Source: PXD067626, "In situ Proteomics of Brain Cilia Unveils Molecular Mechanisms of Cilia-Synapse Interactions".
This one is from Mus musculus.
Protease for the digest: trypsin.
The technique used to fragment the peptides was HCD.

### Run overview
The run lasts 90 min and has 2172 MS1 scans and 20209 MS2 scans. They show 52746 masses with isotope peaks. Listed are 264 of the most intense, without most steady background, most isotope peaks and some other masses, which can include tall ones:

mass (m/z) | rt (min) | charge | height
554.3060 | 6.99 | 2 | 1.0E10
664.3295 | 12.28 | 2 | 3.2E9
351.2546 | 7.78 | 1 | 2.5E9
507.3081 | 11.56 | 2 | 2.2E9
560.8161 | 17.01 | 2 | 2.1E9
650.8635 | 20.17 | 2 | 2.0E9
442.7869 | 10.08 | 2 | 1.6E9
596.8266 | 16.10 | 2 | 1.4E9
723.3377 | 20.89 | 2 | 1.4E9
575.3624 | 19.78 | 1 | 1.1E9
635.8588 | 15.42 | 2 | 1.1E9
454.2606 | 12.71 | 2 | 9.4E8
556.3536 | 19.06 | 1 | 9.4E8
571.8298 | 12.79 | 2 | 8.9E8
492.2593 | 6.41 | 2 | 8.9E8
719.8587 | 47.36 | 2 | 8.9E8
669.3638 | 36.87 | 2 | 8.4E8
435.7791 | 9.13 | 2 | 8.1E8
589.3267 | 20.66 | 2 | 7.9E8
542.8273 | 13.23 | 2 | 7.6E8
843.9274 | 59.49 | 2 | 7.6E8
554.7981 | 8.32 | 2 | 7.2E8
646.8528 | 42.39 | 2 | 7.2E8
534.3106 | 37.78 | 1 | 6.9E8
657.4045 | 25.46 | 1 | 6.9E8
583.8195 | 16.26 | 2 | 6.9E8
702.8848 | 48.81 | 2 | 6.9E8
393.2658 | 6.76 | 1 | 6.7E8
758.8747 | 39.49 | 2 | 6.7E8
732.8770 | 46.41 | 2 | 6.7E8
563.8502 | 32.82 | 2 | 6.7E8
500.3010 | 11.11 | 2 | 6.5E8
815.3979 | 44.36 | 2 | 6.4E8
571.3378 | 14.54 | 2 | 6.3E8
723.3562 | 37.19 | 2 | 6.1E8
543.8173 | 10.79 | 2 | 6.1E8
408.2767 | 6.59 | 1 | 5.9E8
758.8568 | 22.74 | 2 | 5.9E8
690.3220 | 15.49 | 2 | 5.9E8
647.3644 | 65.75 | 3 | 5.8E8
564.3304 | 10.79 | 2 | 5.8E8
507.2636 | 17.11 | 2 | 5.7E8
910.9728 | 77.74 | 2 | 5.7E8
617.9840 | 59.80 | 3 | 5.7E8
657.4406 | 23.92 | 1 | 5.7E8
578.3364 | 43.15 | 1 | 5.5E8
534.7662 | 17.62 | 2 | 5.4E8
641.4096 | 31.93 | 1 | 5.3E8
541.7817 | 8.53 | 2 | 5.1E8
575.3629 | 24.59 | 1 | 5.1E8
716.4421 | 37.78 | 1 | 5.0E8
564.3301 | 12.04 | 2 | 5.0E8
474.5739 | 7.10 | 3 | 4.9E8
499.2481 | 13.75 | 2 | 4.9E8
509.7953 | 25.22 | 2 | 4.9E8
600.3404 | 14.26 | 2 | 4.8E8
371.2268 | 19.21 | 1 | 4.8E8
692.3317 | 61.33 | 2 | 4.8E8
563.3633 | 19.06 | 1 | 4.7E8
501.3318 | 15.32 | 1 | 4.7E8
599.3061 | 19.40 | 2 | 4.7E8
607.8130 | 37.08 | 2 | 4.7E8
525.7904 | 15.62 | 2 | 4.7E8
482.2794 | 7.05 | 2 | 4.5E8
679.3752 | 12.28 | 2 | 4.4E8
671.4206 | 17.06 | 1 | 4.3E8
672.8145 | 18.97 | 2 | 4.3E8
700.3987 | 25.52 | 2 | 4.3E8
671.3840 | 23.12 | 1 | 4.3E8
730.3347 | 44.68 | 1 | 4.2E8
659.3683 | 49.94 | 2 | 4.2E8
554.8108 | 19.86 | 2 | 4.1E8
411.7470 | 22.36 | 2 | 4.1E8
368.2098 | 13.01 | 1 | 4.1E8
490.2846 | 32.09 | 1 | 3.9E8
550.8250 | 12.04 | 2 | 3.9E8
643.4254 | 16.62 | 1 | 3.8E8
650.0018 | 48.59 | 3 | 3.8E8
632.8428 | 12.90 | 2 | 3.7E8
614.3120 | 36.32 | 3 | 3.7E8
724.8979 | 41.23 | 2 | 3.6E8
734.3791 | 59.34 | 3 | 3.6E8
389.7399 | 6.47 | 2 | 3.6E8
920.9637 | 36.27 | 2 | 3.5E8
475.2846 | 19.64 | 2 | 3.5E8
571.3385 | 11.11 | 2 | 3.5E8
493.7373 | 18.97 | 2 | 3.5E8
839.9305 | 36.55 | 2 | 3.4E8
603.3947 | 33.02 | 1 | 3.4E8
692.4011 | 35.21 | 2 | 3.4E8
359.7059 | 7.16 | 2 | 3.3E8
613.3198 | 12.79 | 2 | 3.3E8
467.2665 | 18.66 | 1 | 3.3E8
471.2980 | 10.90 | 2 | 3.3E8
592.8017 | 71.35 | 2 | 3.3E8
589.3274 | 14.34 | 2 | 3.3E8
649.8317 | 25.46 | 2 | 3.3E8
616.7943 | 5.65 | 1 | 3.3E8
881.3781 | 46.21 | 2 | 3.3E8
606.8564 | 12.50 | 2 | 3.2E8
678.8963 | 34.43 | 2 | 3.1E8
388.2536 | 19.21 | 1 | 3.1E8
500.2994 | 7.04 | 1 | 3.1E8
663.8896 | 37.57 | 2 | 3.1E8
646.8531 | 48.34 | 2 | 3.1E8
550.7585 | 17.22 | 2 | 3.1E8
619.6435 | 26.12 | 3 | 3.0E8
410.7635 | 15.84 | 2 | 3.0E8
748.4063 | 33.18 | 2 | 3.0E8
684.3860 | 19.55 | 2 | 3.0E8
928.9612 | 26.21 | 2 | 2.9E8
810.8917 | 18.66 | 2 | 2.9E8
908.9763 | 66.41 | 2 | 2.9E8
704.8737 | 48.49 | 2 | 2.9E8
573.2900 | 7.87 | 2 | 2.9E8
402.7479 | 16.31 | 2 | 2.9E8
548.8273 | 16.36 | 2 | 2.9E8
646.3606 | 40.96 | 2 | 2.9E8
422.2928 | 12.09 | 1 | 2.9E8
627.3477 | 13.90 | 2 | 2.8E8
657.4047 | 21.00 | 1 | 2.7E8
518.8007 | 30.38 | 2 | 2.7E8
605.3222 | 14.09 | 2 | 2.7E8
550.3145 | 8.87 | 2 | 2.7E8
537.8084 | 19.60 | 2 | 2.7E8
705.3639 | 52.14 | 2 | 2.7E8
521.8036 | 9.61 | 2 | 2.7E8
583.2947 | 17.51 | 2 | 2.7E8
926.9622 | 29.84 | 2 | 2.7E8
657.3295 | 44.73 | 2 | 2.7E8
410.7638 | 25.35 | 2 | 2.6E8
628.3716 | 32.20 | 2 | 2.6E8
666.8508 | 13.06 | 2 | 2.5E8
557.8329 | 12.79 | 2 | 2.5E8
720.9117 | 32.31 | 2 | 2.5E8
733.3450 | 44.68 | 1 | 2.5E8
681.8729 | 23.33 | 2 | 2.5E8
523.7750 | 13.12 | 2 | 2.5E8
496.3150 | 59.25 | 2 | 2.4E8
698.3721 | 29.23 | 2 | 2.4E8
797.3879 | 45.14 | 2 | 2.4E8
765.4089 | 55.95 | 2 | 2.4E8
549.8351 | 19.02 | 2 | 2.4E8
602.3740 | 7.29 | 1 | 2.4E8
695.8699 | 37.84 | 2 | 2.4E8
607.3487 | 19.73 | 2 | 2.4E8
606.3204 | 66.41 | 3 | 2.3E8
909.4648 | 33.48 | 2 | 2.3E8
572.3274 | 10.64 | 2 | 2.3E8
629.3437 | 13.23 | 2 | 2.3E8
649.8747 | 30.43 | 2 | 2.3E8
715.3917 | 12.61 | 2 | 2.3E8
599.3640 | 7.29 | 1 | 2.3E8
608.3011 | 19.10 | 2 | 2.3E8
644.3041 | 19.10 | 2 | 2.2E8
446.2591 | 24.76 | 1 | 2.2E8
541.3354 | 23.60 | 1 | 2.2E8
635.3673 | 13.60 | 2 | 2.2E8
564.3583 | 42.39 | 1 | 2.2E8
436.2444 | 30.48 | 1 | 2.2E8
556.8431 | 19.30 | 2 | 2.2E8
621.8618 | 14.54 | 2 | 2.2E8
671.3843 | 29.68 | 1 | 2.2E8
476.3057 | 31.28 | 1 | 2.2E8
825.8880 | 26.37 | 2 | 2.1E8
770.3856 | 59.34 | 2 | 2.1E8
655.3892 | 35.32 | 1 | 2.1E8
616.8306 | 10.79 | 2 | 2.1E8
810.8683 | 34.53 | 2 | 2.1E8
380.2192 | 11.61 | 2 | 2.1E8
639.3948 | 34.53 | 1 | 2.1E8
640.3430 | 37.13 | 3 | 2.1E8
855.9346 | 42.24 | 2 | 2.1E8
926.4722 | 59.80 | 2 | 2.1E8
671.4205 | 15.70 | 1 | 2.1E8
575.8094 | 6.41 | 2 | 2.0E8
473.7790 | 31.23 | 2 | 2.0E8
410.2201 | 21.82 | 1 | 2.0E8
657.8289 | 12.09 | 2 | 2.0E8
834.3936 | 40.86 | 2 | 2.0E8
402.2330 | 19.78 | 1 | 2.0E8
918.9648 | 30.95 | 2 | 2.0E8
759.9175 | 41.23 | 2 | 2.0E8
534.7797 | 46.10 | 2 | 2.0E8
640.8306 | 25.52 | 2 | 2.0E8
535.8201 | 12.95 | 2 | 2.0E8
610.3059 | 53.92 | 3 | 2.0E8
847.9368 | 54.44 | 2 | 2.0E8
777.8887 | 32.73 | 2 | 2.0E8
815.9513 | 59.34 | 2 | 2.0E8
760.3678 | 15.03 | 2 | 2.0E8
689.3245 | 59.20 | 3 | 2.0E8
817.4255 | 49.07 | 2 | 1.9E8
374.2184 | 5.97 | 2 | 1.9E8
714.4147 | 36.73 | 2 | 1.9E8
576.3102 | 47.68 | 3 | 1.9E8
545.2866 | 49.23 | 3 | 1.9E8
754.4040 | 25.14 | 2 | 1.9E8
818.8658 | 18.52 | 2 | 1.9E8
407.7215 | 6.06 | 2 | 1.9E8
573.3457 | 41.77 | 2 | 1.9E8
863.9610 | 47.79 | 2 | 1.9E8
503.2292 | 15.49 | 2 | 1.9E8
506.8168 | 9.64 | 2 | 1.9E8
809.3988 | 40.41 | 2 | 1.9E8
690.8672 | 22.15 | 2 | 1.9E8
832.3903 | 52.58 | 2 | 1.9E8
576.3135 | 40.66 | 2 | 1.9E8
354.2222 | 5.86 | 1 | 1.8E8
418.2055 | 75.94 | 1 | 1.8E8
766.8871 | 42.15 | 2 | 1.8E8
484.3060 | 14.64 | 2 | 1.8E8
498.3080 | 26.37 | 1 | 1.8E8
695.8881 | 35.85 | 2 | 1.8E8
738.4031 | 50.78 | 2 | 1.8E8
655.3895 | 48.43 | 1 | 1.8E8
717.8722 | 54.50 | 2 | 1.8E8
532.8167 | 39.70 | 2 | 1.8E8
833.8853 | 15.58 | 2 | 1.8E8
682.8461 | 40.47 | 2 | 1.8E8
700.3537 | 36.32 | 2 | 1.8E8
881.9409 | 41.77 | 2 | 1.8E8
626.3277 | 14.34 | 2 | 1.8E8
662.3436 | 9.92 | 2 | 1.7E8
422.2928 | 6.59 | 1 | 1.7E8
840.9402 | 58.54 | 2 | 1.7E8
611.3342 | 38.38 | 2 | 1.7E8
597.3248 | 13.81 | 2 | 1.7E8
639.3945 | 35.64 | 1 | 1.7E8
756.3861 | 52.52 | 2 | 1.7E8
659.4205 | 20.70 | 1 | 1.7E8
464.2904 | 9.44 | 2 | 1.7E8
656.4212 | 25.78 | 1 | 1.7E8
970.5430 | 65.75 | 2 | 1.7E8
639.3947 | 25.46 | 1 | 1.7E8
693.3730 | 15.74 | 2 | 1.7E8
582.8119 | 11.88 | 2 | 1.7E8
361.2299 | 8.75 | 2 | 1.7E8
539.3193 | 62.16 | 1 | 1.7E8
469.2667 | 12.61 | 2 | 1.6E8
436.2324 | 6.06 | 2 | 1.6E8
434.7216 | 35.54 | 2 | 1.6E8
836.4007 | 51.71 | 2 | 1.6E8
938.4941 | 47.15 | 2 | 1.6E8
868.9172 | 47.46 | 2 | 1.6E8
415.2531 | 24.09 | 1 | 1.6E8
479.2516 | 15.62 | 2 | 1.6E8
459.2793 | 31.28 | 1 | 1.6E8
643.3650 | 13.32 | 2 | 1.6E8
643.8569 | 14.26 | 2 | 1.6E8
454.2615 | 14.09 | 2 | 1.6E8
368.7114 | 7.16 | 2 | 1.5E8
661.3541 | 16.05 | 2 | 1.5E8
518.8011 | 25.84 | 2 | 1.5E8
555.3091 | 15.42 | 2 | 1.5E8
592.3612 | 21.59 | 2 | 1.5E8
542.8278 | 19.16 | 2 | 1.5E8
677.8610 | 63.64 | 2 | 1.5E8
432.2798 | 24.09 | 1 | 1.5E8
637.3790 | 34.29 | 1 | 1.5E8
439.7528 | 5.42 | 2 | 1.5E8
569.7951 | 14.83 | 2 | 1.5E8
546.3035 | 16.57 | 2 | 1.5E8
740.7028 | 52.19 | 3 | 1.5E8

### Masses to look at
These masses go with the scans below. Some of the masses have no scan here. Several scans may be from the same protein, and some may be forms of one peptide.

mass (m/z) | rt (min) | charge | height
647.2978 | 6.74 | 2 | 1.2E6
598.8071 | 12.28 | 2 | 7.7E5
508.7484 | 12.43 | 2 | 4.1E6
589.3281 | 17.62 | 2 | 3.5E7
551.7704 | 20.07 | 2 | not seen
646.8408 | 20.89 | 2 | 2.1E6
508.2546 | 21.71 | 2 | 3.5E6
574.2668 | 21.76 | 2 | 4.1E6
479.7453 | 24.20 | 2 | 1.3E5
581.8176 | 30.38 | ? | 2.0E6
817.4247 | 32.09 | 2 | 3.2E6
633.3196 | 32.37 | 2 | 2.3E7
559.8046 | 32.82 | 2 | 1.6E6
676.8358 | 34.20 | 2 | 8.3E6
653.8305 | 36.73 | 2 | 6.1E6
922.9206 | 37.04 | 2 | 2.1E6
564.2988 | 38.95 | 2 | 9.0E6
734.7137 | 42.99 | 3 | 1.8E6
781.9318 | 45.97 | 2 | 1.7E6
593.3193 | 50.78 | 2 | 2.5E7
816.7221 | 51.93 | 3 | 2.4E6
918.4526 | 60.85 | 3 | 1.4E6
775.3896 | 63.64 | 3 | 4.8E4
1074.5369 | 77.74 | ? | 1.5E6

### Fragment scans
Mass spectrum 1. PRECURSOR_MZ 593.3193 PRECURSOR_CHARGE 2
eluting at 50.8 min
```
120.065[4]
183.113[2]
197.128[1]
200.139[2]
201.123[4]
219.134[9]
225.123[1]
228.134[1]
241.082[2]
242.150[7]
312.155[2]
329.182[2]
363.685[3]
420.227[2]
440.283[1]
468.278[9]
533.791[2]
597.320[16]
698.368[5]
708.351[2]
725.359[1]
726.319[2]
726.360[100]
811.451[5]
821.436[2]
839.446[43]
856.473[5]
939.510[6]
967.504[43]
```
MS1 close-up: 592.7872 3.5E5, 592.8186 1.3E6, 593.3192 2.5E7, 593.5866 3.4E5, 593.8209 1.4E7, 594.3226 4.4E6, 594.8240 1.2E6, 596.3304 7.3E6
Best hit: [TMTpro]-YEELQVT - secure
From: Keratin, type II cytoskeletal 2 epidermal (KRT2, P35908, Homo sapiens) (or a close relative), a common contaminant
Assignments: y1 = 120.065, y2 = 219.134, b1 = 468.278, b2 = 597.320, b3 = 726.360, b4 = 839.446, b5 = 967.504, y2-H2O = 201.123, y3-H2O = 329.182, b3-H2O = 708.351, b4-H2O = 821.436, a1 = 440.283, a3 = 698.368, a4 = 811.451, a5 = 939.510, int(QV-CO) = 200.139, int(QV) = 228.134, int(LQ) = 242.150

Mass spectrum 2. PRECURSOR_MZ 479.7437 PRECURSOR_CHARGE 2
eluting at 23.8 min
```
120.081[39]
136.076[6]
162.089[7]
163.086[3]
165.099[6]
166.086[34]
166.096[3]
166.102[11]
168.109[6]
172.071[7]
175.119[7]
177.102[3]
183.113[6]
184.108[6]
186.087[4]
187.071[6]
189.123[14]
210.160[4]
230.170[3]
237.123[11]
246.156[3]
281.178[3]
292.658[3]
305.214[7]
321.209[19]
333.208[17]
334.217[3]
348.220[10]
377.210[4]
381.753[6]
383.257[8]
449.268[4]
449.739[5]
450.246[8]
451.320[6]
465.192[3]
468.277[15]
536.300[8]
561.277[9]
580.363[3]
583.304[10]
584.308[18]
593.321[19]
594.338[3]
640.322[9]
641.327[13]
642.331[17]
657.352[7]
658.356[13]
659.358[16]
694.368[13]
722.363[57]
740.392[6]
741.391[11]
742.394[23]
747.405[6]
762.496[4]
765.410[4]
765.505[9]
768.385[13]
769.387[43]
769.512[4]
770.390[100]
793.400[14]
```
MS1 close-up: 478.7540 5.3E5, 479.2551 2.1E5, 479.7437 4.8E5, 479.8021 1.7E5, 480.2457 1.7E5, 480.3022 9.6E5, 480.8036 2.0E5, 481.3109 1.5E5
Best hit: [TMTpro]-GSSGEAF - probable
From: Keratin, type II cytoskeletal 2 epidermal (KRT2, P35908, Homo sapiens) (or a close relative), a common contaminant
Assignments: y1 = 166.086, y2 = 237.123, b2 = 449.268, b3 = 536.300, b4 = 593.321, b5 = 722.363, b6 = 793.400, a5 = 694.368, a6 = 765.410, F immonium = 120.081, intact tag = 305.214

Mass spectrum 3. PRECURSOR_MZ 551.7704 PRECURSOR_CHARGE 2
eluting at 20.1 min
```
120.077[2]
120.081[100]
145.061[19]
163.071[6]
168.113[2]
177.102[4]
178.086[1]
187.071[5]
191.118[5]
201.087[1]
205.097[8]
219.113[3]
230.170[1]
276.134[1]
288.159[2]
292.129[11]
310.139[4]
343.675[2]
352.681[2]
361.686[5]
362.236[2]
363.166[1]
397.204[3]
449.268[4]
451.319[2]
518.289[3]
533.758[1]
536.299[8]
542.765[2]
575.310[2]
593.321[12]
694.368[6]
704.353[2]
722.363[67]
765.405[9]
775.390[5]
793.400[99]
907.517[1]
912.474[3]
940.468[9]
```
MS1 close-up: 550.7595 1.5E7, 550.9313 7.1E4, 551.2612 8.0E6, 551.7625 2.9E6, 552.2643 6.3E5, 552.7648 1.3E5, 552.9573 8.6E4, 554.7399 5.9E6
Against scan 2, this peptide measures about 144.05 Da heavier. Shared peaks include that scan's b2, b3, b4, b5 and b6. Shifted by that mass: that scan's y1 to 310.139 (y3 here).
Best hit: [TMTpro]-GSSGEAFGS - secure
From: Keratin, type II cytoskeletal 2 epidermal (KRT2, P35908, Homo sapiens) (or a close relative), a common contaminant
Assignments: y2 = 163.071, y3 = 310.139, b1 = 362.236, b2 = 449.268, b3 = 536.299, b4 = 593.321, b5 = 722.363, b6 = 793.400, b7 = 940.468, y2-H2O = 145.061, y3-H2O = 292.129, y4-H2O = 363.166, b3-H2O = 518.289, b4-H2O = 575.310, b5-H2O = 704.353, b6-H2O = 775.390, a5 = 694.368, a6 = 765.405, a7 = 912.474, parent-H2O 2+ = 542.765, int(FG-CO) = 177.102, int(GE) = 187.071, int(AF-CO) = 191.118, int(EA) = 201.087, int(FG) = 205.097, int(AF) = 219.113, int(AFG) = 276.134, F immonium = 120.081

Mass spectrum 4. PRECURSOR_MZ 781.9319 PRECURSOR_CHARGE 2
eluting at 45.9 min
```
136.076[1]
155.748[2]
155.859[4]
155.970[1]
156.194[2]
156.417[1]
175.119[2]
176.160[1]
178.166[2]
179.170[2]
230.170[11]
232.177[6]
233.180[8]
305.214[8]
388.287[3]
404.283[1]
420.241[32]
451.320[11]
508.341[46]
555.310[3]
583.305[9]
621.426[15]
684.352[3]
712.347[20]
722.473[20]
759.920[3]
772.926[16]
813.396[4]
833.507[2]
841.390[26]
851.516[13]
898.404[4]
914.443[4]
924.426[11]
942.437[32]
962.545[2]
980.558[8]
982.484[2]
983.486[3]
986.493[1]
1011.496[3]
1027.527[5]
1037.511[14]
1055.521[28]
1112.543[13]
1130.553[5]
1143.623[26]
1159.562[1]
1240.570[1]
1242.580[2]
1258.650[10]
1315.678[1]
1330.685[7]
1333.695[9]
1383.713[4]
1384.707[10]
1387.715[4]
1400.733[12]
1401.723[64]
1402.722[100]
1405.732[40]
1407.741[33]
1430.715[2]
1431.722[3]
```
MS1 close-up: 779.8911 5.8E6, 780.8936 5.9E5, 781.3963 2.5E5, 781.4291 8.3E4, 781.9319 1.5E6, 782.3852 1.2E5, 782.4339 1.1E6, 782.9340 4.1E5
Best hit: [TMTpro]-DYEETIGK[TMTpro] - secure
From: Alpha-aminoadipic semialdehyde dehydrogenase (Aldh7a1, Q9DBF1)
Assignments: y1 = 451.320, y2 = 508.341, y3 = 621.426, y4 = 722.473, y5 = 851.516, y6 = 980.558, y7 = 1143.623, b1 = 420.241, b2 = 583.305, b3 = 712.347, b4 = 841.390, b5 = 942.437, b6 = 1055.521, b7 = 1112.543, y5-H2O = 833.507, y6-H2O = 962.545, b5-H2O = 924.426, b6-H2O = 1037.511, a2 = 555.310, a3 = 684.352, a4 = 813.396, a5 = 914.443, a6 = 1027.527, parent-H2O 2+ = 772.926, Y immonium = 136.076, intact tag = 305.214

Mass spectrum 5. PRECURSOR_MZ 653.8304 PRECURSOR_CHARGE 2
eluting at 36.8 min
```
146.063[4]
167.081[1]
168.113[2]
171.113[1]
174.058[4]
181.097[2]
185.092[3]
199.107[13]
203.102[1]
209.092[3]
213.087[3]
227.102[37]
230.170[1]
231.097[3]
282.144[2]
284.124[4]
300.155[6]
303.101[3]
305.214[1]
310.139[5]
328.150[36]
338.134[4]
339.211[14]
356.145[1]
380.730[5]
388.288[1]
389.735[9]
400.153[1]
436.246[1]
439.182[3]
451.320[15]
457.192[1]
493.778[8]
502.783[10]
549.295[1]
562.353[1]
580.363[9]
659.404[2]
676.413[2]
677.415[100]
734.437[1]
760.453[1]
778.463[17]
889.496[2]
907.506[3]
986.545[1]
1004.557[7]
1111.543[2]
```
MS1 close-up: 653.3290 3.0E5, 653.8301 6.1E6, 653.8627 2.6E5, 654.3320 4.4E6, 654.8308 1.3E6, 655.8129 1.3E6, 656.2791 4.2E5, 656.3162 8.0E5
Best hit: [Acetyl]-MEPETPEK[TMTpro] - secure
From: Jouberin (Ahi1, Q8K3E5)
Assignments: y1 = 451.320, y2 = 580.363, y3 = 677.415, y4 = 778.463, y4 2+ = 389.735, y5 = 907.506, y6 = 1004.557, y6 2+ = 502.783, b1 = 174.058, b2 = 303.101, b3 = 400.153, y2-H2O = 562.353, y3-H2O = 659.404, y4-H2O = 760.453, y4-H2O 2+ = 380.730, y5-H2O = 889.496, y6-H2O = 986.545, y6-H2O 2+ = 493.778, a1 = 146.063, int(TP-CO) = 171.113, int(TP-H2O) = 181.097, int(TP) = 199.107, int(ET-CO) = 203.102, int(EP-H2O) = 209.092, int(ET-H2O) = 213.087, int(EP) = 227.102, int(ET) = 231.097, int(PET-H2O) = 310.139, int(PET) = 328.150, int(EPE-H2O) = 338.134, int(EPE) = 356.145, int(EPET) = 457.192, intact tag = 305.214

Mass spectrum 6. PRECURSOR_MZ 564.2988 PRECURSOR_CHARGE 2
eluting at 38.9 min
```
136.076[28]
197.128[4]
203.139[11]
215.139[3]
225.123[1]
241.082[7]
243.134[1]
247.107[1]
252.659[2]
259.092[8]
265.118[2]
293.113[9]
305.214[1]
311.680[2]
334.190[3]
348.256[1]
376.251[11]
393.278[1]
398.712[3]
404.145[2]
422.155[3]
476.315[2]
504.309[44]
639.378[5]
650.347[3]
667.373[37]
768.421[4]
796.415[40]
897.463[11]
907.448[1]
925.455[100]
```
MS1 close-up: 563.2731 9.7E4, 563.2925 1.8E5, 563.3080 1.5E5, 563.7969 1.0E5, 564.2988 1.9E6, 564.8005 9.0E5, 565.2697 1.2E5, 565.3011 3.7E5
Best hit: [TMTpro]-AQYEEIA - probable; alternatively [TMTpro]-AQYEELA - outside chance
I/L variants: identical fragment masses.
From: Keratin, type II cytoskeletal 2 epidermal (KRT2, P35908, Homo sapiens) (or a close relative), a common contaminant
Assignments (best match): y2 = 203.139, b1 = 376.251, b2 = 504.309, b3 = 667.373, b4 = 796.415, b5 = 925.455, b3-NH3 = 650.347, b5-H2O = 907.448, a1 = 348.256, a2 = 476.315, a3 = 639.378, a4 = 768.421, a5 = 897.463, int(EI-CO) = 215.139, int(EI-H2O) = 225.123, int(EE-H2O) = 241.082, int(EI) = 243.134, int(EE) = 259.092, int(YE-CO) = 265.118, int(YE) = 293.113, int(YEE-H2O) = 404.145, int(YEE) = 422.155, Y immonium = 136.076, intact tag = 305.214

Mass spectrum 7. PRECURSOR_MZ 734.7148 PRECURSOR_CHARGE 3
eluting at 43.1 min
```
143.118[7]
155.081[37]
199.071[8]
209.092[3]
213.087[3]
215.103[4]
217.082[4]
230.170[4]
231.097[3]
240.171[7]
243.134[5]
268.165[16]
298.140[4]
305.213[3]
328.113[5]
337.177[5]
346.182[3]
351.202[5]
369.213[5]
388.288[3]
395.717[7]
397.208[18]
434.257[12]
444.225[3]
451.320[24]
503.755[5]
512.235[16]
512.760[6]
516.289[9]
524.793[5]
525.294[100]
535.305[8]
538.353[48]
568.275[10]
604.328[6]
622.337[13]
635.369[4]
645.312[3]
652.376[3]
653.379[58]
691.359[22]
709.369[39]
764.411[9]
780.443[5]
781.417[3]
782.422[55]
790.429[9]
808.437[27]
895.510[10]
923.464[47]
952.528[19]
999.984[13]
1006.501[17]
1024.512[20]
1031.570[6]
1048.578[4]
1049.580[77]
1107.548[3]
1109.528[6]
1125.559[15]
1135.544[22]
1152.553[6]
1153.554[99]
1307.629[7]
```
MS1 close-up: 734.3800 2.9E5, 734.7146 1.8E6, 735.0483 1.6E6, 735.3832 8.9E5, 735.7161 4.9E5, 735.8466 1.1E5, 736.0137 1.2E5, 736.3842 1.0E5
Best hit: [TMTpro]-ETSSVDTEPGLEDSK[TMTpro] - secure
From: Jouberin (Ahi1, Q8K3E5)
Assignments: y1 = 451.320, y2 = 538.353, y3 = 653.379, y4 = 782.422, y5 = 895.510, y6 = 952.528, y7 = 1049.580, y7 2+ = 525.294, b1 = 434.257, b2 = 535.305, b3 = 622.337, b4 = 709.369, b5 = 808.437, b6 = 923.464, b7 = 1024.512, b8 = 1153.554, b10 = 1307.629, y3-H2O = 635.369, y4-H2O = 764.411, y7-H2O = 1031.570, y7-H2O 2+ = 516.289, b3-H2O = 604.328, b4-H2O = 691.359, b5-H2O = 790.429, b7-H2O = 1006.501, b8-H2O = 1135.544, a5 = 780.443, a8 = 1125.559, int(PG) = 155.081, int(DT-H2O) = 199.071, int(TE-H2O) = 213.087, int(VD) = 215.103, int(DT) = 217.082, int(TE) = 231.097, int(LE) = 243.134, int(PGL) = 268.165, int(EPGL) = 397.208, int(PGLED) = 512.235, intact tag = 305.213

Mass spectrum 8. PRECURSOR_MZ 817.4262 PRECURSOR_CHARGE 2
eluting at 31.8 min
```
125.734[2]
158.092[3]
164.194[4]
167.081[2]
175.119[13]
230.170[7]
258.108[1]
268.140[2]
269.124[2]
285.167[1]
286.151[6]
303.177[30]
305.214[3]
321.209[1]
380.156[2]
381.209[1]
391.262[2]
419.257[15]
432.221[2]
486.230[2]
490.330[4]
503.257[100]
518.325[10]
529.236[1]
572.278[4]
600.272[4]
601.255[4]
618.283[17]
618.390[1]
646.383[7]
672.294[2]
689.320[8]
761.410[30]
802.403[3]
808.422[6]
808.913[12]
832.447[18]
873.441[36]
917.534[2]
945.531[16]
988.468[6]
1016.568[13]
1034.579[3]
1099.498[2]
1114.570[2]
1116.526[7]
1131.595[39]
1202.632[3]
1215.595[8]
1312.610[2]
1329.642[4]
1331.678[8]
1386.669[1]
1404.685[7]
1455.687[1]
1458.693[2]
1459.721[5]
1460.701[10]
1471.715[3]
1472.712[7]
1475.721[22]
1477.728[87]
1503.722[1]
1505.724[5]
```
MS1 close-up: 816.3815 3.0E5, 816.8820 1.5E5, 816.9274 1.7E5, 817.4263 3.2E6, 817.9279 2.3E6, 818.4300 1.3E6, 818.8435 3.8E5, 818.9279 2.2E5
Best hit: [TMTpro]-NVQDAIADAEQR - secure
From: Keratin, type II cytoskeletal 2 epidermal (KRT2, P35908, Homo sapiens) (or a close relative), a common contaminant
Assignments: y1 = 175.119, y2 = 303.177, y3 = 432.221, y4 = 503.257, y5 = 618.283, y6 = 689.320, y7 = 802.403, y8 = 873.441, y9 = 988.468, y10 = 1116.526, y11 = 1215.595, b1 = 419.257, b2 = 518.325, b3 = 646.383, b4 = 761.410, b5 = 832.447, b6 = 945.531, b7 = 1016.568, b8 = 1131.595, b9 = 1202.632, b10 = 1331.678, b11 = 1459.721, y1-NH3 = 158.092, y2-H2O = 285.167, y2-NH3 = 286.151, y4-NH3 = 486.230, y5-H2O = 600.272, y5-NH3 = 601.255, y6-NH3 = 672.294, y10-NH3 = 1099.498, b8-NH3 = 1114.570, a1 = 391.262, a2 = 490.330, a3 = 618.390, a6 = 917.534, parent-H2O 2+ = 808.422, parent-NH3 2+ = 808.913, int(EQ) = 258.108, intact tag = 305.214

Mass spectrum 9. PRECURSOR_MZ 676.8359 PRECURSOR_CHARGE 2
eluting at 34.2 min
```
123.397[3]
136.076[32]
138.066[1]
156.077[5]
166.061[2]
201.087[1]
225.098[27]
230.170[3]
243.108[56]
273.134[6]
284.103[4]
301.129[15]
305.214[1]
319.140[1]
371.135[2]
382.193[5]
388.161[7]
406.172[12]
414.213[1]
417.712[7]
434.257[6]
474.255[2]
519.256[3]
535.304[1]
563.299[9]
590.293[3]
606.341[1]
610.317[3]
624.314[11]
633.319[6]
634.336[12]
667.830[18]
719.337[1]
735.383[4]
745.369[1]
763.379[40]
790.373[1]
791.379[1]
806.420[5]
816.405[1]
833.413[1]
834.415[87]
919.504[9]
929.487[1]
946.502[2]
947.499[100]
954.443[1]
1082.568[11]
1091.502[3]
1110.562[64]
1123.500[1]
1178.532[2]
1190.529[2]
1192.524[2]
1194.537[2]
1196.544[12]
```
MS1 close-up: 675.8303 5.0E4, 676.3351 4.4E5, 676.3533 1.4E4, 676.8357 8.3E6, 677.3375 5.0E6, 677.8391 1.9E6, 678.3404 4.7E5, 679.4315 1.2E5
Best hit: [TMTpro]-EEAEALYHS - secure
From: Keratin, type II cytoskeletal 2 epidermal (KRT2, P35908, Homo sapiens) (or a close relative), a common contaminant
Assignments: y2 = 243.108, y3 = 406.172, y4 = 519.256, y5 = 590.293, y6 = 719.337, y7 = 790.373, b1 = 434.257, b2 = 563.299, b3 = 634.336, b4 = 763.379, b5 = 834.415, b6 = 947.499, b7 = 1110.562, b8 2+ = 624.314, y2-H2O = 225.098, y3-H2O = 388.161, b4-H2O = 745.369, b5-H2O = 816.405, b6-H2O = 929.487, a2 = 535.304, a3 = 606.341, a4 = 735.383, a5 = 806.420, a6 = 919.504, a7 = 1082.568, parent-H2O 2+ = 667.830, int(EA) = 201.087, int(YH-CO) = 273.134, int(YH) = 301.129, int(LYH) = 414.213, Y immonium = 136.076, intact tag = 305.214

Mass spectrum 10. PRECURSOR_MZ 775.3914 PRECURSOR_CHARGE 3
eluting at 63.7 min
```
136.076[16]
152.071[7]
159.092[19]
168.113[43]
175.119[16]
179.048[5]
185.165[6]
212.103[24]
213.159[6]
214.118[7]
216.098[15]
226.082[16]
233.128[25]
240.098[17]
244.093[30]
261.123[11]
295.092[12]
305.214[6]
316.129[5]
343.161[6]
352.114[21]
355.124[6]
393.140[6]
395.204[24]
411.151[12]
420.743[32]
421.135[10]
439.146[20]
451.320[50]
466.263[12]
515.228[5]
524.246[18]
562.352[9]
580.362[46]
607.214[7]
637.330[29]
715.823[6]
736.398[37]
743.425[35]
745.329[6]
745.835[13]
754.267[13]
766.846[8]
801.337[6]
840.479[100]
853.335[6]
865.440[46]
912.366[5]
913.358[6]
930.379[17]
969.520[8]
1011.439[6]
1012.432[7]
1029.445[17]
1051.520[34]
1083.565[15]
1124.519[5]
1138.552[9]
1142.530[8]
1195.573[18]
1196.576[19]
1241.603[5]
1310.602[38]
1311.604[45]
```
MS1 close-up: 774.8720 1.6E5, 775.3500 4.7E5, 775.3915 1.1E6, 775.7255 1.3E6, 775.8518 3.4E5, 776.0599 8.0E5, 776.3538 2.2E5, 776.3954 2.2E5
Best hit: NETGGGEGVEVLVNEPYEK[TMTpro] - secure
From: Phosphatidylinositol transfer protein alpha isoform (Pitpna, P53810)
Assignments: y1 = 451.320, y2 = 580.362, y3 = 743.425, y4 = 840.479, y4 2+ = 420.743, y5 = 969.520, y6 = 1083.565, b2 = 244.093, b9 = 801.337, b10 = 930.379, b11 = 1029.445, b12 = 1142.530, b13 = 1241.603, y2-H2O = 562.352, b2-H2O = 226.082, b10-H2O = 912.366, b10-NH3 = 913.358, b11-H2O = 1011.439, b12-H2O = 1124.519, a2 = 216.098, int(VL-CO) = 185.165, int(VL) = 213.159, int(VN) = 214.118, int(PY-CO) = 233.128, int(PY) = 261.123, int(VNE) = 343.161, Y immonium = 136.076, intact tag = 305.214

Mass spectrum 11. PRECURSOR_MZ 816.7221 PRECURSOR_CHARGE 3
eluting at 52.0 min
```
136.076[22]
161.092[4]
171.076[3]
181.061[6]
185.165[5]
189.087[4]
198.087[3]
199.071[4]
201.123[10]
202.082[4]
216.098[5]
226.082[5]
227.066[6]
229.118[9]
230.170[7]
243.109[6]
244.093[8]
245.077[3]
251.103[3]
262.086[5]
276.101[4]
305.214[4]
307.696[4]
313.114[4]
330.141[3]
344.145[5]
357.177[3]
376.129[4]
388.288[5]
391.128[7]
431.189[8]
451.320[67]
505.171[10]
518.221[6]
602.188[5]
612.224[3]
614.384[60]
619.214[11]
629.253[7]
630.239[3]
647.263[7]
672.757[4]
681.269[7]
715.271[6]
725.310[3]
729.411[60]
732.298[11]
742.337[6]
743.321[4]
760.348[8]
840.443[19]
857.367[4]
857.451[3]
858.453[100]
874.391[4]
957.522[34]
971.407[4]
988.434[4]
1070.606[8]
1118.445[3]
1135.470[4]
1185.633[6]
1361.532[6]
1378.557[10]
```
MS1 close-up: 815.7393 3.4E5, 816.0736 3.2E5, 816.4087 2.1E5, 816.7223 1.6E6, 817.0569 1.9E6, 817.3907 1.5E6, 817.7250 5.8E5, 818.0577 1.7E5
Best hit: TSQNSELNNM[Oxidation]QDLVEDYK[TMTpro] - secure
From: Keratin, type II cytoskeletal 2 epidermal (KRT2, P35908, Homo sapiens) (or a close relative), a common contaminant
Assignments: y1 = 451.320, y2 = 614.384, y2 2+ = 307.696, y3 = 729.411, y4 = 858.453, y5 = 957.522, y6 = 1070.606, y7 = 1185.633, b2 = 189.087, b4 = 431.189, b5 = 518.221, b6 = 647.263, b7 = 760.348, b8 = 874.391, b9 = 988.434, b10 = 1135.470, b12 = 1378.557, y4-H2O = 840.443, b2-H2O = 171.076, b6-H2O = 629.253, b6-NH3 = 630.239, b7-H2O = 742.337, b7-NH3 = 743.321, b8-NH3 = 857.367, b9-NH3 = 971.407, b10-NH3 = 1118.445, b12-NH3 = 1361.532, a2 = 161.092, int(SQ-H2O) = 198.087, int(DL-CO) = 201.123, int(NS) = 202.082, int(SQ) = 216.098, int(ED-H2O) = 227.066, int(DL) = 229.118, int(QN) = 243.109, int(QD) = 244.093, int(ED) = 245.077, int(NM[Oxidation]) = 262.086, int(M[Oxidation]Q) = 276.101, int(SQN) = 330.141, int(VED) = 344.145, int(ELN) = 357.177, int(NNM[Oxidation]) = 376.129, int(M[Oxidation]QD) = 391.128, int(NM[Oxidation]QD) = 505.171, Y immonium = 136.076, intact tag = 305.214

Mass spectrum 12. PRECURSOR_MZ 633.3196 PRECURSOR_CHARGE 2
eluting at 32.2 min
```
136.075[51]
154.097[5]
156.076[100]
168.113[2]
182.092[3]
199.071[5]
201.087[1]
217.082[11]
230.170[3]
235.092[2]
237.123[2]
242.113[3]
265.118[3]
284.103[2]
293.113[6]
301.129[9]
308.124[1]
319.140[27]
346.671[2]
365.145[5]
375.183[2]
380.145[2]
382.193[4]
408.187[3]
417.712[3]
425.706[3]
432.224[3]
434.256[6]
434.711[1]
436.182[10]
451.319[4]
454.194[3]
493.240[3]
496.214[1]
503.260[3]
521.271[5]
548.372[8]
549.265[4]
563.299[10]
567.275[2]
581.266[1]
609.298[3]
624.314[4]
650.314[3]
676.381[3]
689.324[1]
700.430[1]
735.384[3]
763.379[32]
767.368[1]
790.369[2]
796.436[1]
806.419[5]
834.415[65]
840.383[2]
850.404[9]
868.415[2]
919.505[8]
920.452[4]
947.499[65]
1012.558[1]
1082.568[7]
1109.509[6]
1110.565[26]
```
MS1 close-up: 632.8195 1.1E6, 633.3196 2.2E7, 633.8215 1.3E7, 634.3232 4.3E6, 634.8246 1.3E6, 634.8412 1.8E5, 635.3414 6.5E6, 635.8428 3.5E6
Relative to scan 9, the neutral mass is about 87.03 Da lighter. The peaks in common include scan 9's b1, b2, b4, b5, b6 and b7. Shifted by that mass: scan 9's y2 to 156.076 (y1 here), y3 to 319.140 (y2 here), y4 to 432.224 (y3 here), y5 to 503.260 (y4 here).
Best hit: [TMTpro]-EEAEALYH - secure
From: Keratin, type II cytoskeletal 2 epidermal (KRT2, P35908, Homo sapiens) (or a close relative), a common contaminant
Assignments: y1 = 156.076, y2 = 319.140, y3 = 432.224, y4 = 503.260, b1 = 434.256, b2 = 563.299, b4 = 763.379, b5 = 834.415, b6 = 947.499, b7 = 1110.565, y2-H2O = 301.129, a4 = 735.384, a5 = 806.419, a6 = 919.505, a7 = 1082.568, parent-H2O 2+ = 624.314, int(EA) = 201.087, Y immonium = 136.075

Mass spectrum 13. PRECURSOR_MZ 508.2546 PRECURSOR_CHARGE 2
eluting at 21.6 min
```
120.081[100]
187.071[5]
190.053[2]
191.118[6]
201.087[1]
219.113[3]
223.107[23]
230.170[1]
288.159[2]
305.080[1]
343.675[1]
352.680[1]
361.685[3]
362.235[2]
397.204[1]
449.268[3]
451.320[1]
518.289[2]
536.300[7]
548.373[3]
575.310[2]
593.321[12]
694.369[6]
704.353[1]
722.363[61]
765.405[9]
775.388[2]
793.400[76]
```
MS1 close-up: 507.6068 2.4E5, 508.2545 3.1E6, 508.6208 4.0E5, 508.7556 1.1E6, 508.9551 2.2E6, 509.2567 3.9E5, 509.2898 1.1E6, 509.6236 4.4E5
Against scan 2, this peptide measures about 57.02 Da heavier. Shared peaks include that scan's b2, b3, b4, b5 and b6. Moved by the same mass: that scan's y1 to 223.107 (y2 here).
Best hit: [TMTpro]-GSSGEAFG - secure
From: Keratin, type II cytoskeletal 2 epidermal (KRT2, P35908, Homo sapiens) (or a close relative), a common contaminant
Assignments: y2 = 223.107, b1 = 362.235, b2 = 449.268, b3 = 536.300, b4 = 593.321, b5 = 722.363, b6 = 793.400, b3-H2O = 518.289, b4-H2O = 575.310, b5-H2O = 704.353, b6-H2O = 775.388, a5 = 694.369, a6 = 765.405, int(GE) = 187.071, int(AF-CO) = 191.118, int(EA) = 201.087, int(AF) = 219.113, F immonium = 120.081

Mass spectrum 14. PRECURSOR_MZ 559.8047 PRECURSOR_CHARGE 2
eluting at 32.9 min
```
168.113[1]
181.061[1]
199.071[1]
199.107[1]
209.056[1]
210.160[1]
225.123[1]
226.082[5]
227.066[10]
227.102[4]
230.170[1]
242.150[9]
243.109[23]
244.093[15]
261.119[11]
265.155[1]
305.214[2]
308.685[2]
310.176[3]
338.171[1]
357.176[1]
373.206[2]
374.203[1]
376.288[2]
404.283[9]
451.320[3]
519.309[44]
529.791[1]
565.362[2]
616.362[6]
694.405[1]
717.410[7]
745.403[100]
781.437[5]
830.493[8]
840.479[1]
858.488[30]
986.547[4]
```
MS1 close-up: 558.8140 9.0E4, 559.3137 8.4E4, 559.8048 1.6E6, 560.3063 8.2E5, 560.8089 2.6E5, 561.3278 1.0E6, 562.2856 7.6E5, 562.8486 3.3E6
Best hit: [TMTpro]-VDPEIQN - secure
From: Keratin, type II cytoskeletal 2 epidermal (KRT2, P35908, Homo sapiens) (or a close relative), a common contaminant
Assignments: y2 = 261.119, y3 = 374.203, b1 = 404.283, b2 = 519.309, b3 = 616.362, b4 = 745.403, b5 = 858.488, b6 = 986.547, y2-H2O = 243.109, y2-NH3 = 244.093, y3-NH3 = 357.176, b5-H2O = 840.479, a1 = 376.288, a4 = 717.410, a5 = 830.493, int(PE-CO) = 199.107, int(PE) = 227.102, int(IQ) = 242.150, intact tag = 305.214

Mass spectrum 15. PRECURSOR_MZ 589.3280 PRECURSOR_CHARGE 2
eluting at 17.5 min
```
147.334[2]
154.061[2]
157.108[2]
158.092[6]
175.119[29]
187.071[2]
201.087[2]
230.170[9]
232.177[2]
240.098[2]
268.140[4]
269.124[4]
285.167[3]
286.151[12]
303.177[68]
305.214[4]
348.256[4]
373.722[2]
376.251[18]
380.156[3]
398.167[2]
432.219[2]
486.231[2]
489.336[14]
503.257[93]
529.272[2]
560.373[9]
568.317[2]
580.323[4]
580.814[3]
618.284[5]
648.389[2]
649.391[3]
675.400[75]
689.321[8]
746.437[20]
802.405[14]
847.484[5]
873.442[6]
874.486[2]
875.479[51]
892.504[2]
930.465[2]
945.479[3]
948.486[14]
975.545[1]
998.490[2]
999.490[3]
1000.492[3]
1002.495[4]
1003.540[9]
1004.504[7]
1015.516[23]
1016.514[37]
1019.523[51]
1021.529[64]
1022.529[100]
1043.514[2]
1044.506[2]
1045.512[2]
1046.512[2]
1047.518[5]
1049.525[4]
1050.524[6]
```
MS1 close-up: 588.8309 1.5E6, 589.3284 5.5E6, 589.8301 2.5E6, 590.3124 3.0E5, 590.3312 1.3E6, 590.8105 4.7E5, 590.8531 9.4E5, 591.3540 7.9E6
Relative to scan 8, the neutral mass is about 456.20 Da lighter. Recurring here: that scan's y1, y2, y3, y4, y5, y6 and y7. Moved by the same mass: that scan's b5 to 376.251 (b1 here), b6 to 489.336 (b2 here), b7 to 560.373 (b3 here), b8 to 675.400 (b4 here), b9 to 746.437 (b5 here).
Best hit: [TMTpro]-AIADAEQR - secure
From: Keratin, type II cytoskeletal 2 epidermal (KRT2, P35908, Homo sapiens) (or a close relative), a common contaminant
Assignments: y1 = 175.119, y2 = 303.177, y3 = 432.219, y4 = 503.257, y5 = 618.284, y6 = 689.321, y7 = 802.405, b1 = 376.251, b2 = 489.336, b3 = 560.373, b4 = 675.400, b5 = 746.437, b6 = 875.479, b7 = 1003.540, y1-H2O = 157.108, y1-NH3 = 158.092, y2-H2O = 285.167, y2-NH3 = 286.151, y4-NH3 = 486.231, a1 = 348.256, a6 = 847.484, a7 = 975.545, parent-H2O 2+ = 580.323, parent-NH3 2+ = 580.814, int(AD) = 187.071, int(AE) = 201.087, intact tag = 305.214

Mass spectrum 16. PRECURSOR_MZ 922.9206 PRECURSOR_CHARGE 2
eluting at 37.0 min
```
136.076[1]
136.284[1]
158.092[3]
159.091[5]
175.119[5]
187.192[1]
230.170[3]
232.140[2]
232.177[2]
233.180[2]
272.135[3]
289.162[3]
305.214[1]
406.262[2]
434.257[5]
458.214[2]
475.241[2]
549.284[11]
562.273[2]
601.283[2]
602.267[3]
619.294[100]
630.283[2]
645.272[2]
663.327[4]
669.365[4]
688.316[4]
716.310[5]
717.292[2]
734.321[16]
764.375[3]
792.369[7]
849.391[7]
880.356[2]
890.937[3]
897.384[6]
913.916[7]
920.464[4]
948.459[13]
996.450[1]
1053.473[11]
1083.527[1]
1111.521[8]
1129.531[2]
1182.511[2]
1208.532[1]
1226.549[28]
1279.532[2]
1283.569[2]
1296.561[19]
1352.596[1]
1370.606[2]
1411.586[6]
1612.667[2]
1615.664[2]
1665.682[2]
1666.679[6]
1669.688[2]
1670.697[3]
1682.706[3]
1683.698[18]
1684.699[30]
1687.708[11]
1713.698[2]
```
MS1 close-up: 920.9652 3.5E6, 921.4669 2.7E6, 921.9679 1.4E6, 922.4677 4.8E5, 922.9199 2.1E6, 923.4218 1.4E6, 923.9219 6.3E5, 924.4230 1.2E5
Best hit: [TMTpro]-EDNEGVYN[Deamidated]GSWGGR - secure
From: Alpha-aminoadipic semialdehyde dehydrogenase (Aldh7a1, Q9DBF1)
Assignments: y1 = 175.119, y2 = 232.140, y3 = 289.162, y4 = 475.241, y5 = 562.273, y6 = 619.294, y7 = 734.321, y8 = 897.384, y9 = 996.450, y10 = 1053.473, y11 = 1182.511, y12 = 1296.561, y13 = 1411.586, b1 = 434.257, b2 = 549.284, b3 = 663.327, b4 = 792.369, b5 = 849.391, b6 = 948.459, b7 = 1111.521, b8 = 1226.549, b9 = 1283.569, b10 = 1370.606, y1-NH3 = 158.092, y3-NH3 = 272.135, y4-NH3 = 458.214, y6-H2O = 601.283, y6-NH3 = 602.267, y7-H2O = 716.310, y7-NH3 = 717.292, y8-NH3 = 880.356, y12-NH3 = 1279.532, b8-H2O = 1208.532, b10-H2O = 1352.596, a1 = 406.262, a4 = 764.375, a6 = 920.464, a7 = 1083.527, parent-H2O 2+ = 913.916, Y immonium = 136.076, W immonium = 159.091, intact tag = 305.214

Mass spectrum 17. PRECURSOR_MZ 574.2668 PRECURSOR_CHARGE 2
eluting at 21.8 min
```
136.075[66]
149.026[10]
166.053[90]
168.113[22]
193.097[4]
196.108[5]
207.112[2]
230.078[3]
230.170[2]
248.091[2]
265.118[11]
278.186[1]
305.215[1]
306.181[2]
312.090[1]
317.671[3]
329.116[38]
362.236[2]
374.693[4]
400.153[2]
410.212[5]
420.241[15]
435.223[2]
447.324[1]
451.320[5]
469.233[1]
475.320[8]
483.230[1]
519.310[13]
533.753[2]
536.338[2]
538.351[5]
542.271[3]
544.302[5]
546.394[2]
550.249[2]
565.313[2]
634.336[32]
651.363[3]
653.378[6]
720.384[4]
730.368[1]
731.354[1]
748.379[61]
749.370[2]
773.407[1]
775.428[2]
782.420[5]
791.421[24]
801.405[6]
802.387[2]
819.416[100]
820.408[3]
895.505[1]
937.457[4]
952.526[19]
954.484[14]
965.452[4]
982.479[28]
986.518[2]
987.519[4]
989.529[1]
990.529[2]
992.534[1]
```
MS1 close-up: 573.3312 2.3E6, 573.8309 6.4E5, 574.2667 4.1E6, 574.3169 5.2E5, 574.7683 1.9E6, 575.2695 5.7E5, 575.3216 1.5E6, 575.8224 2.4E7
Best hit: [TMTpro]-DVDNAYM[Oxidation] - secure
From: Keratin, type II cytoskeletal 2 epidermal (KRT2, P35908, Homo sapiens) (or a close relative), a common contaminant
Assignments: y1 = 166.053, y2 = 329.116, y3 = 400.153, b1 = 420.241, b2 = 519.310, b3 = 634.336, b4 = 748.379, b5 = 819.416, b6 = 982.479, y2-CH4SO = 265.118, b4-H2O = 730.368, b4-NH3 = 731.354, b5-H2O = 801.405, b5-NH3 = 802.387, b6-NH3 = 965.452, a4 = 720.384, a5 = 791.421, a6 = 954.484, parent-CH4SO 2+ = 542.271, int(DN) = 230.078, Y immonium = 136.075, intact tag = 305.215

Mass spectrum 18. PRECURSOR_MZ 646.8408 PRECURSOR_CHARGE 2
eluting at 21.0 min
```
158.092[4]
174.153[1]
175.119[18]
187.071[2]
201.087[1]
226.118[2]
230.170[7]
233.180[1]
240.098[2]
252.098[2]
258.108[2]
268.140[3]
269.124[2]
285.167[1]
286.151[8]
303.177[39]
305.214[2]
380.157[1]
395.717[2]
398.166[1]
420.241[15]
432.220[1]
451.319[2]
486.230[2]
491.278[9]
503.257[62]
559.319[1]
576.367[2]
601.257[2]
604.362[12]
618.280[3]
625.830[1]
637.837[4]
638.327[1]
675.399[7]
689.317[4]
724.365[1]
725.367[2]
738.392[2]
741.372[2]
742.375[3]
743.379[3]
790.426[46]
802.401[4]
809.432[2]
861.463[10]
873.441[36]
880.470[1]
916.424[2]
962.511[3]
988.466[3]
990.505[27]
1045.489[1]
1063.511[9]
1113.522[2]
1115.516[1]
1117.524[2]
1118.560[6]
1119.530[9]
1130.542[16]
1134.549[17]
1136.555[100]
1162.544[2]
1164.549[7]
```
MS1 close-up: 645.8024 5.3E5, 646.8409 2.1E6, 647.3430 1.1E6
Relative to scan 15, this peptide measures about 115.03 Da heavier. Recurring here: scan 15's y1, y2, y3, y4, y5, y6 and y7. Shifted by that mass: that scan's b1 to 491.278 (b2 here), b2 to 604.362 (b3 here), b3 to 675.399 (b4 here), b4 to 790.426 (b5 here), b5 to 861.463 (b6 here).
Best hit: [TMTpro]-DAIADAEQR - secure
From: Keratin, type II cytoskeletal 2 epidermal (KRT2, P35908, Homo sapiens) (or a close relative), a common contaminant
Assignments: y1 = 175.119, y2 = 303.177, y3 = 432.220, y4 = 503.257, y5 = 618.280, y6 = 689.317, y7 = 802.401, y8 = 873.441, b1 = 420.241, b2 = 491.278, b3 = 604.362, b4 = 675.399, b5 = 790.426, b6 = 861.463, b7 = 990.505, b8 = 1118.560, y1-NH3 = 158.092, y2-H2O = 285.167, y2-NH3 = 286.151, y4-NH3 = 486.230, y5-NH3 = 601.257, a3 = 576.367, a7 = 962.511, parent-H2O 2+ = 637.837, parent-NH3 2+ = 638.327, int(AD) = 187.071, int(AE) = 201.087, int(EQ-H2O) = 240.098, int(EQ) = 258.108, intact tag = 305.214

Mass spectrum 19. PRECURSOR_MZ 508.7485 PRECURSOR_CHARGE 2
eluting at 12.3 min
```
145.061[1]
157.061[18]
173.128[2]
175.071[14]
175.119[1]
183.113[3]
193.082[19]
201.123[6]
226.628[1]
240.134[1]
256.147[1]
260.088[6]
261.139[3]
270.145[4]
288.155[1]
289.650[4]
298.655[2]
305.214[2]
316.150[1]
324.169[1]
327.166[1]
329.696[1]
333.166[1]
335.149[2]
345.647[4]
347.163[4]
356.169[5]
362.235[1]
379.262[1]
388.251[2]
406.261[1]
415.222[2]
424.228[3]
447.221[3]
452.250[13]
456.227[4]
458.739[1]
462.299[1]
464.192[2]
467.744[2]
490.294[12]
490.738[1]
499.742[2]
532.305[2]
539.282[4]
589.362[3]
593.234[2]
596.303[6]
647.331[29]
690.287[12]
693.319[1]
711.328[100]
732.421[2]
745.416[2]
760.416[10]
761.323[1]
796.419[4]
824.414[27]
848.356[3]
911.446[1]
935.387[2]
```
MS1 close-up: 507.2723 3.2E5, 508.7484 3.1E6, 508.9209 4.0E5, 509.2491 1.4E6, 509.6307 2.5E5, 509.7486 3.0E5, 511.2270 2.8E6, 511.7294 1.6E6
Best hit: [TMTpro]-M[Oxidation]SGDLSS - secure
From: Keratin, type II cytoskeletal 2 epidermal (KRT2, P35908, Homo sapiens) (or a close relative), a common contaminant
Assignments: y2 = 193.082, b1 = 452.250, b2 = 539.282, b3 = 596.303, b4 = 711.328, b5 = 824.414, b6 = 911.446, y2-H2O = 175.071, y3-H2O = 288.155, b3-CH4SO = 532.305, b4-CH4SO = 647.331, b4-H2O = 693.319, b5-CH4SO = 760.416, a5 = 796.419, parent-H2O 2+ = 499.742, int(SG) = 145.061, int(LS-CO) = 173.128, int(LS-H2O) = 183.113, int(LS) = 201.123, int(SGD) = 260.088, int(DLS) = 316.150, intact tag = 305.214

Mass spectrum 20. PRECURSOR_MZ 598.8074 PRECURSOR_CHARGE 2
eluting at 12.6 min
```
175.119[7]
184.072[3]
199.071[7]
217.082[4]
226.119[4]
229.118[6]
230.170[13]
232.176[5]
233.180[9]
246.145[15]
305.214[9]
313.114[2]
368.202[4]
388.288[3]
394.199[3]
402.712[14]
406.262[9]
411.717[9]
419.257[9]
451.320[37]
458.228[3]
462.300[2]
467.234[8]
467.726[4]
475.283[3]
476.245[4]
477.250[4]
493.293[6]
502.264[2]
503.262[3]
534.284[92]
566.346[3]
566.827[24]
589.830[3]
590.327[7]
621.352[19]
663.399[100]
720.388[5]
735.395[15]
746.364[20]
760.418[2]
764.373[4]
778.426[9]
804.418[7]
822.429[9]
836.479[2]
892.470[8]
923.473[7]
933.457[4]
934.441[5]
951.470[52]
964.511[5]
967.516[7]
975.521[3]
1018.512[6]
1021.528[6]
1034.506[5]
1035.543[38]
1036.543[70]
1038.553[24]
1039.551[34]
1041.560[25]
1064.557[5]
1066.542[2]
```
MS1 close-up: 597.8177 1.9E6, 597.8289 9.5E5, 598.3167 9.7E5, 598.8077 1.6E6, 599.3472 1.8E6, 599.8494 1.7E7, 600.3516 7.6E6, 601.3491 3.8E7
Best hit: [TMTpro]-TSQNSELN - secure
From: Keratin, type II cytoskeletal 2 epidermal (KRT2, P35908, Homo sapiens) (or a close relative), a common contaminant
Assignments: y2 = 246.145, b1 = 406.262, b2 = 493.293, b3 = 621.352, b4 = 735.395, b5 = 822.429, b6 = 951.470, b7 = 1064.557, y2-NH3 = 229.118, b2-H2O = 475.283, b5-H2O = 804.418, b6-H2O = 933.457, b6-NH3 = 934.441, a6 = 923.473, intact tag = 305.214

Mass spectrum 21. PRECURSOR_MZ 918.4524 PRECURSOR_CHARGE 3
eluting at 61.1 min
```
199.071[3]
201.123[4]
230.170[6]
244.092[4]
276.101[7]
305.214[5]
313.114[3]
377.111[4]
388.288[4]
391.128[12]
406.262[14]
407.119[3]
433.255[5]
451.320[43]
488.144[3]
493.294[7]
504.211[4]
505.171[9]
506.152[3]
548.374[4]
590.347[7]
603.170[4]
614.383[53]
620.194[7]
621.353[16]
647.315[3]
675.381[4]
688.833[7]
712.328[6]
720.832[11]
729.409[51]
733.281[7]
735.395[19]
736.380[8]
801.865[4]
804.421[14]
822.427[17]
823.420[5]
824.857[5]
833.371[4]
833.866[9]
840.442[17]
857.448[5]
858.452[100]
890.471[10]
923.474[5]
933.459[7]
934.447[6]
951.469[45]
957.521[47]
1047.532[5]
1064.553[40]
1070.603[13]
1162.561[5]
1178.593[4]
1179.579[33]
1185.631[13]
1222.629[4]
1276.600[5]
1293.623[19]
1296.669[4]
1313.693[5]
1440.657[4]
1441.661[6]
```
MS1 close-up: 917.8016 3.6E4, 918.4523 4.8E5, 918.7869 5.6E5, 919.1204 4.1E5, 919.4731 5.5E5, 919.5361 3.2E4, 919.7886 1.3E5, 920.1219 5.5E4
Relative to scan 11, the neutral mass is about 305.19 Da heavier. Shared peaks include that scan's y1, y2, y3, y4, y5, y6 and y7. Shifted by that mass: scan 11's b8 to 1179.579, b9 to 1293.623, b10 to 1440.657.
Best hit: [TMTpro]-TSQNSELN[Deamidated]NM[Oxidation]QDLVEDYK[TMTpro] - favoured; alternatively [TMTpro]-TSQNSELNN[Deamidated]M[Oxidation]QDLVEDYK[TMTpro] - outside chance
The doubt is over which residue is modified.
From: Keratin, type II cytoskeletal 2 epidermal (KRT2, P35908, Homo sapiens) (or a close relative), a common contaminant
Assignments (best match): y1 = 451.320, y2 = 614.383, y3 = 729.409, y4 = 858.452, y5 = 957.521, y6 = 1070.603, y7 = 1185.631, y8 = 1313.693, b1 = 406.262, b2 = 493.294, b3 = 621.353, b4 = 735.395, b5 = 822.427, b6 = 951.469, b7 = 1064.553, b8 = 1179.579, b9 = 1293.623, b10 = 1440.657, y4-H2O = 840.442, y8-NH3 = 1296.669, b5-H2O = 804.421, b6-H2O = 933.459, b6-NH3 = 934.447, b7-NH3 = 1047.532, b8-NH3 = 1162.561, b9-NH3 = 1276.600, a6 = 923.474, int(QD) = 244.092, int(M[Oxidation]Q) = 276.101, int(N[Deamidated]NM[Oxidation]) = 377.111, int(M[Oxidation]QD) = 391.128, int(M[Oxidation]QDL) = 504.211, int(N[Deamidated]NM[Oxidation]Q) = 505.171, intact tag = 305.214, b10 iso1 = 1441.661

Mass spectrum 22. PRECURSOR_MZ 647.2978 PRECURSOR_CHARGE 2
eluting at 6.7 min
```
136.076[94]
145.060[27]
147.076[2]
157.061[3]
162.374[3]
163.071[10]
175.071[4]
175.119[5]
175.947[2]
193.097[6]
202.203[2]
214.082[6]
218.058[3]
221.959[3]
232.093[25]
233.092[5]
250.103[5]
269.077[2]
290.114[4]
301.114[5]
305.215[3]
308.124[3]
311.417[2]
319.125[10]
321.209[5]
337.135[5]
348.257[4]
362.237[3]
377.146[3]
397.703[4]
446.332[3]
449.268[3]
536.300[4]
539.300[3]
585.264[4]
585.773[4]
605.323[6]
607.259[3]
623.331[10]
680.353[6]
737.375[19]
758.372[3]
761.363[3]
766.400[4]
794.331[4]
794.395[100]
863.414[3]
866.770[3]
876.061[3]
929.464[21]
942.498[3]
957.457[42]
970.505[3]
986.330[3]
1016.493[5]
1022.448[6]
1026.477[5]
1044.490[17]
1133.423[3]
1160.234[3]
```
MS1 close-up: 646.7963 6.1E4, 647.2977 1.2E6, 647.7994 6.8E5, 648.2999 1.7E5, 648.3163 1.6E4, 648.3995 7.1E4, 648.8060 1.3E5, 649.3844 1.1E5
Best hit: [TMTpro]-GSSSGGGYSSGS - secure
From: Keratin, type II cytoskeletal 2 epidermal (KRT2, P35908, Homo sapiens) (or a close relative), a common contaminant
Assignments: y2 = 163.071, y3 = 250.103, y4 = 337.135, b1 = 362.237, b2 = 449.268, b3 = 536.300, b4 = 623.331, b5 = 680.353, b6 = 737.375, b7 = 794.395, b8 = 957.457, b9 = 1044.490, y2-H2O = 145.060, y3-H2O = 232.093, y4-H2O = 319.125, b4-H2O = 605.323, b9-H2O = 1026.477, a7 = 766.400, a8 = 929.464, a9 = 1016.493, int(SS-CO) = 147.076, int(SS-H2O) = 157.061, int(SS) = 175.071, int(GYS-H2O) = 290.114, int(GYS) = 308.124, Y immonium = 136.076, intact tag = 305.215

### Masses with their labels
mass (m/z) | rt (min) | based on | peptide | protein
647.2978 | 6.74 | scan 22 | [TMTpro]-GSSSGGGYSSGS | KRT2 of Homo sapiens (or a close relative), a contaminant
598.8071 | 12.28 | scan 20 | [TMTpro]-TSQNSELN | KRT2 of Homo sapiens (or a close relative), a contaminant
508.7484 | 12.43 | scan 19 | [TMTpro]-M[Oxidation]SGDLSS | KRT2 of Homo sapiens (or a close relative), a contaminant
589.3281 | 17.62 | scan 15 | [TMTpro]-AIADAEQR | KRT2 of Homo sapiens (or a close relative), a contaminant
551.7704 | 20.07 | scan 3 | [TMTpro]-GSSGEAFGS | KRT2 of Homo sapiens (or a close relative), a contaminant
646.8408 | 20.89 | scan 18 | [TMTpro]-DAIADAEQR | KRT2 of Homo sapiens (or a close relative), a contaminant
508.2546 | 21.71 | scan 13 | [TMTpro]-GSSGEAFG | KRT2 of Homo sapiens (or a close relative), a contaminant
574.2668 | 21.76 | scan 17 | [TMTpro]-DVDNAYM[Oxidation] | KRT2 of Homo sapiens (or a close relative), a contaminant
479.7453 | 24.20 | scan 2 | [TMTpro]-GSSGEAF | KRT2 of Homo sapiens (or a close relative), a contaminant
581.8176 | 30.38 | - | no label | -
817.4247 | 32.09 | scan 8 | [TMTpro]-NVQDAIADAEQR | KRT2 of Homo sapiens (or a close relative), a contaminant
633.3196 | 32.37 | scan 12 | [TMTpro]-EEAEALYH | KRT2 of Homo sapiens (or a close relative), a contaminant
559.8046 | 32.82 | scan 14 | [TMTpro]-VDPEIQN | KRT2 of Homo sapiens (or a close relative), a contaminant
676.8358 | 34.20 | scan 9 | [TMTpro]-EEAEALYHS | KRT2 of Homo sapiens (or a close relative), a contaminant
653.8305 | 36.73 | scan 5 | [Acetyl]-MEPETPEK[TMTpro] | Ahi1
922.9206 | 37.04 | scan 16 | [TMTpro]-EDNEGVYN[Deamidated]GSWGGR | Aldh7a1
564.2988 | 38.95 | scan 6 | [TMTpro]-AQYEEIA | KRT2 of Homo sapiens (or a close relative), a contaminant
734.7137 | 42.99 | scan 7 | [TMTpro]-ETSSVDTEPGLEDSK[TMTpro] | Ahi1
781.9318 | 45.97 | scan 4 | [TMTpro]-DYEETIGK[TMTpro] | Aldh7a1
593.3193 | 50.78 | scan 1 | [TMTpro]-YEELQVT | KRT2 of Homo sapiens (or a close relative), a contaminant
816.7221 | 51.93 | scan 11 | TSQNSELNNM[Oxidation]QDLVEDYK[TMTpro] | KRT2 of Homo sapiens (or a close relative), a contaminant
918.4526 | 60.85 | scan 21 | [TMTpro]-TSQNSELN[Deamidated]NM[Oxidation]QDLVEDYK[TMTpro] (site uncertain) | KRT2 of Homo sapiens (or a close relative), a contaminant
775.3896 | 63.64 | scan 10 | NETGGGEGVEVLVNEPYEK[TMTpro] | Pitpna
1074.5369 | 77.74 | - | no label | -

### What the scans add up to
- Scans 1, 2, 3, 6, 8, 9, 11, 12, 13, 14, 15, 17, 18, 19, 20, 21 and 22: 16 peptides of Keratin, type II cytoskeletal 2 epidermal (KRT2, P35908, Homo sapiens), a common contaminant. These scans cover residues 167-173, 248-265, 288-294, 354-360, 365-373, 375-381, 419-430, 491-497, 525-536 and 624-632 of its 639 residues. 3 of the peptides could also come from a close relative.
- Scans 4 and 16: 2 peptides of Alpha-aminoadipic semialdehyde dehydrogenase (Aldh7a1, Q9DBF1). These scans cover residues 49-62 and 87-94 of its 539 residues.
- Scans 5 and 7: 2 peptides of Jouberin (Ahi1, Q8K3E5). These scans cover residues 1-8 and 418-432 of its 1047 residues.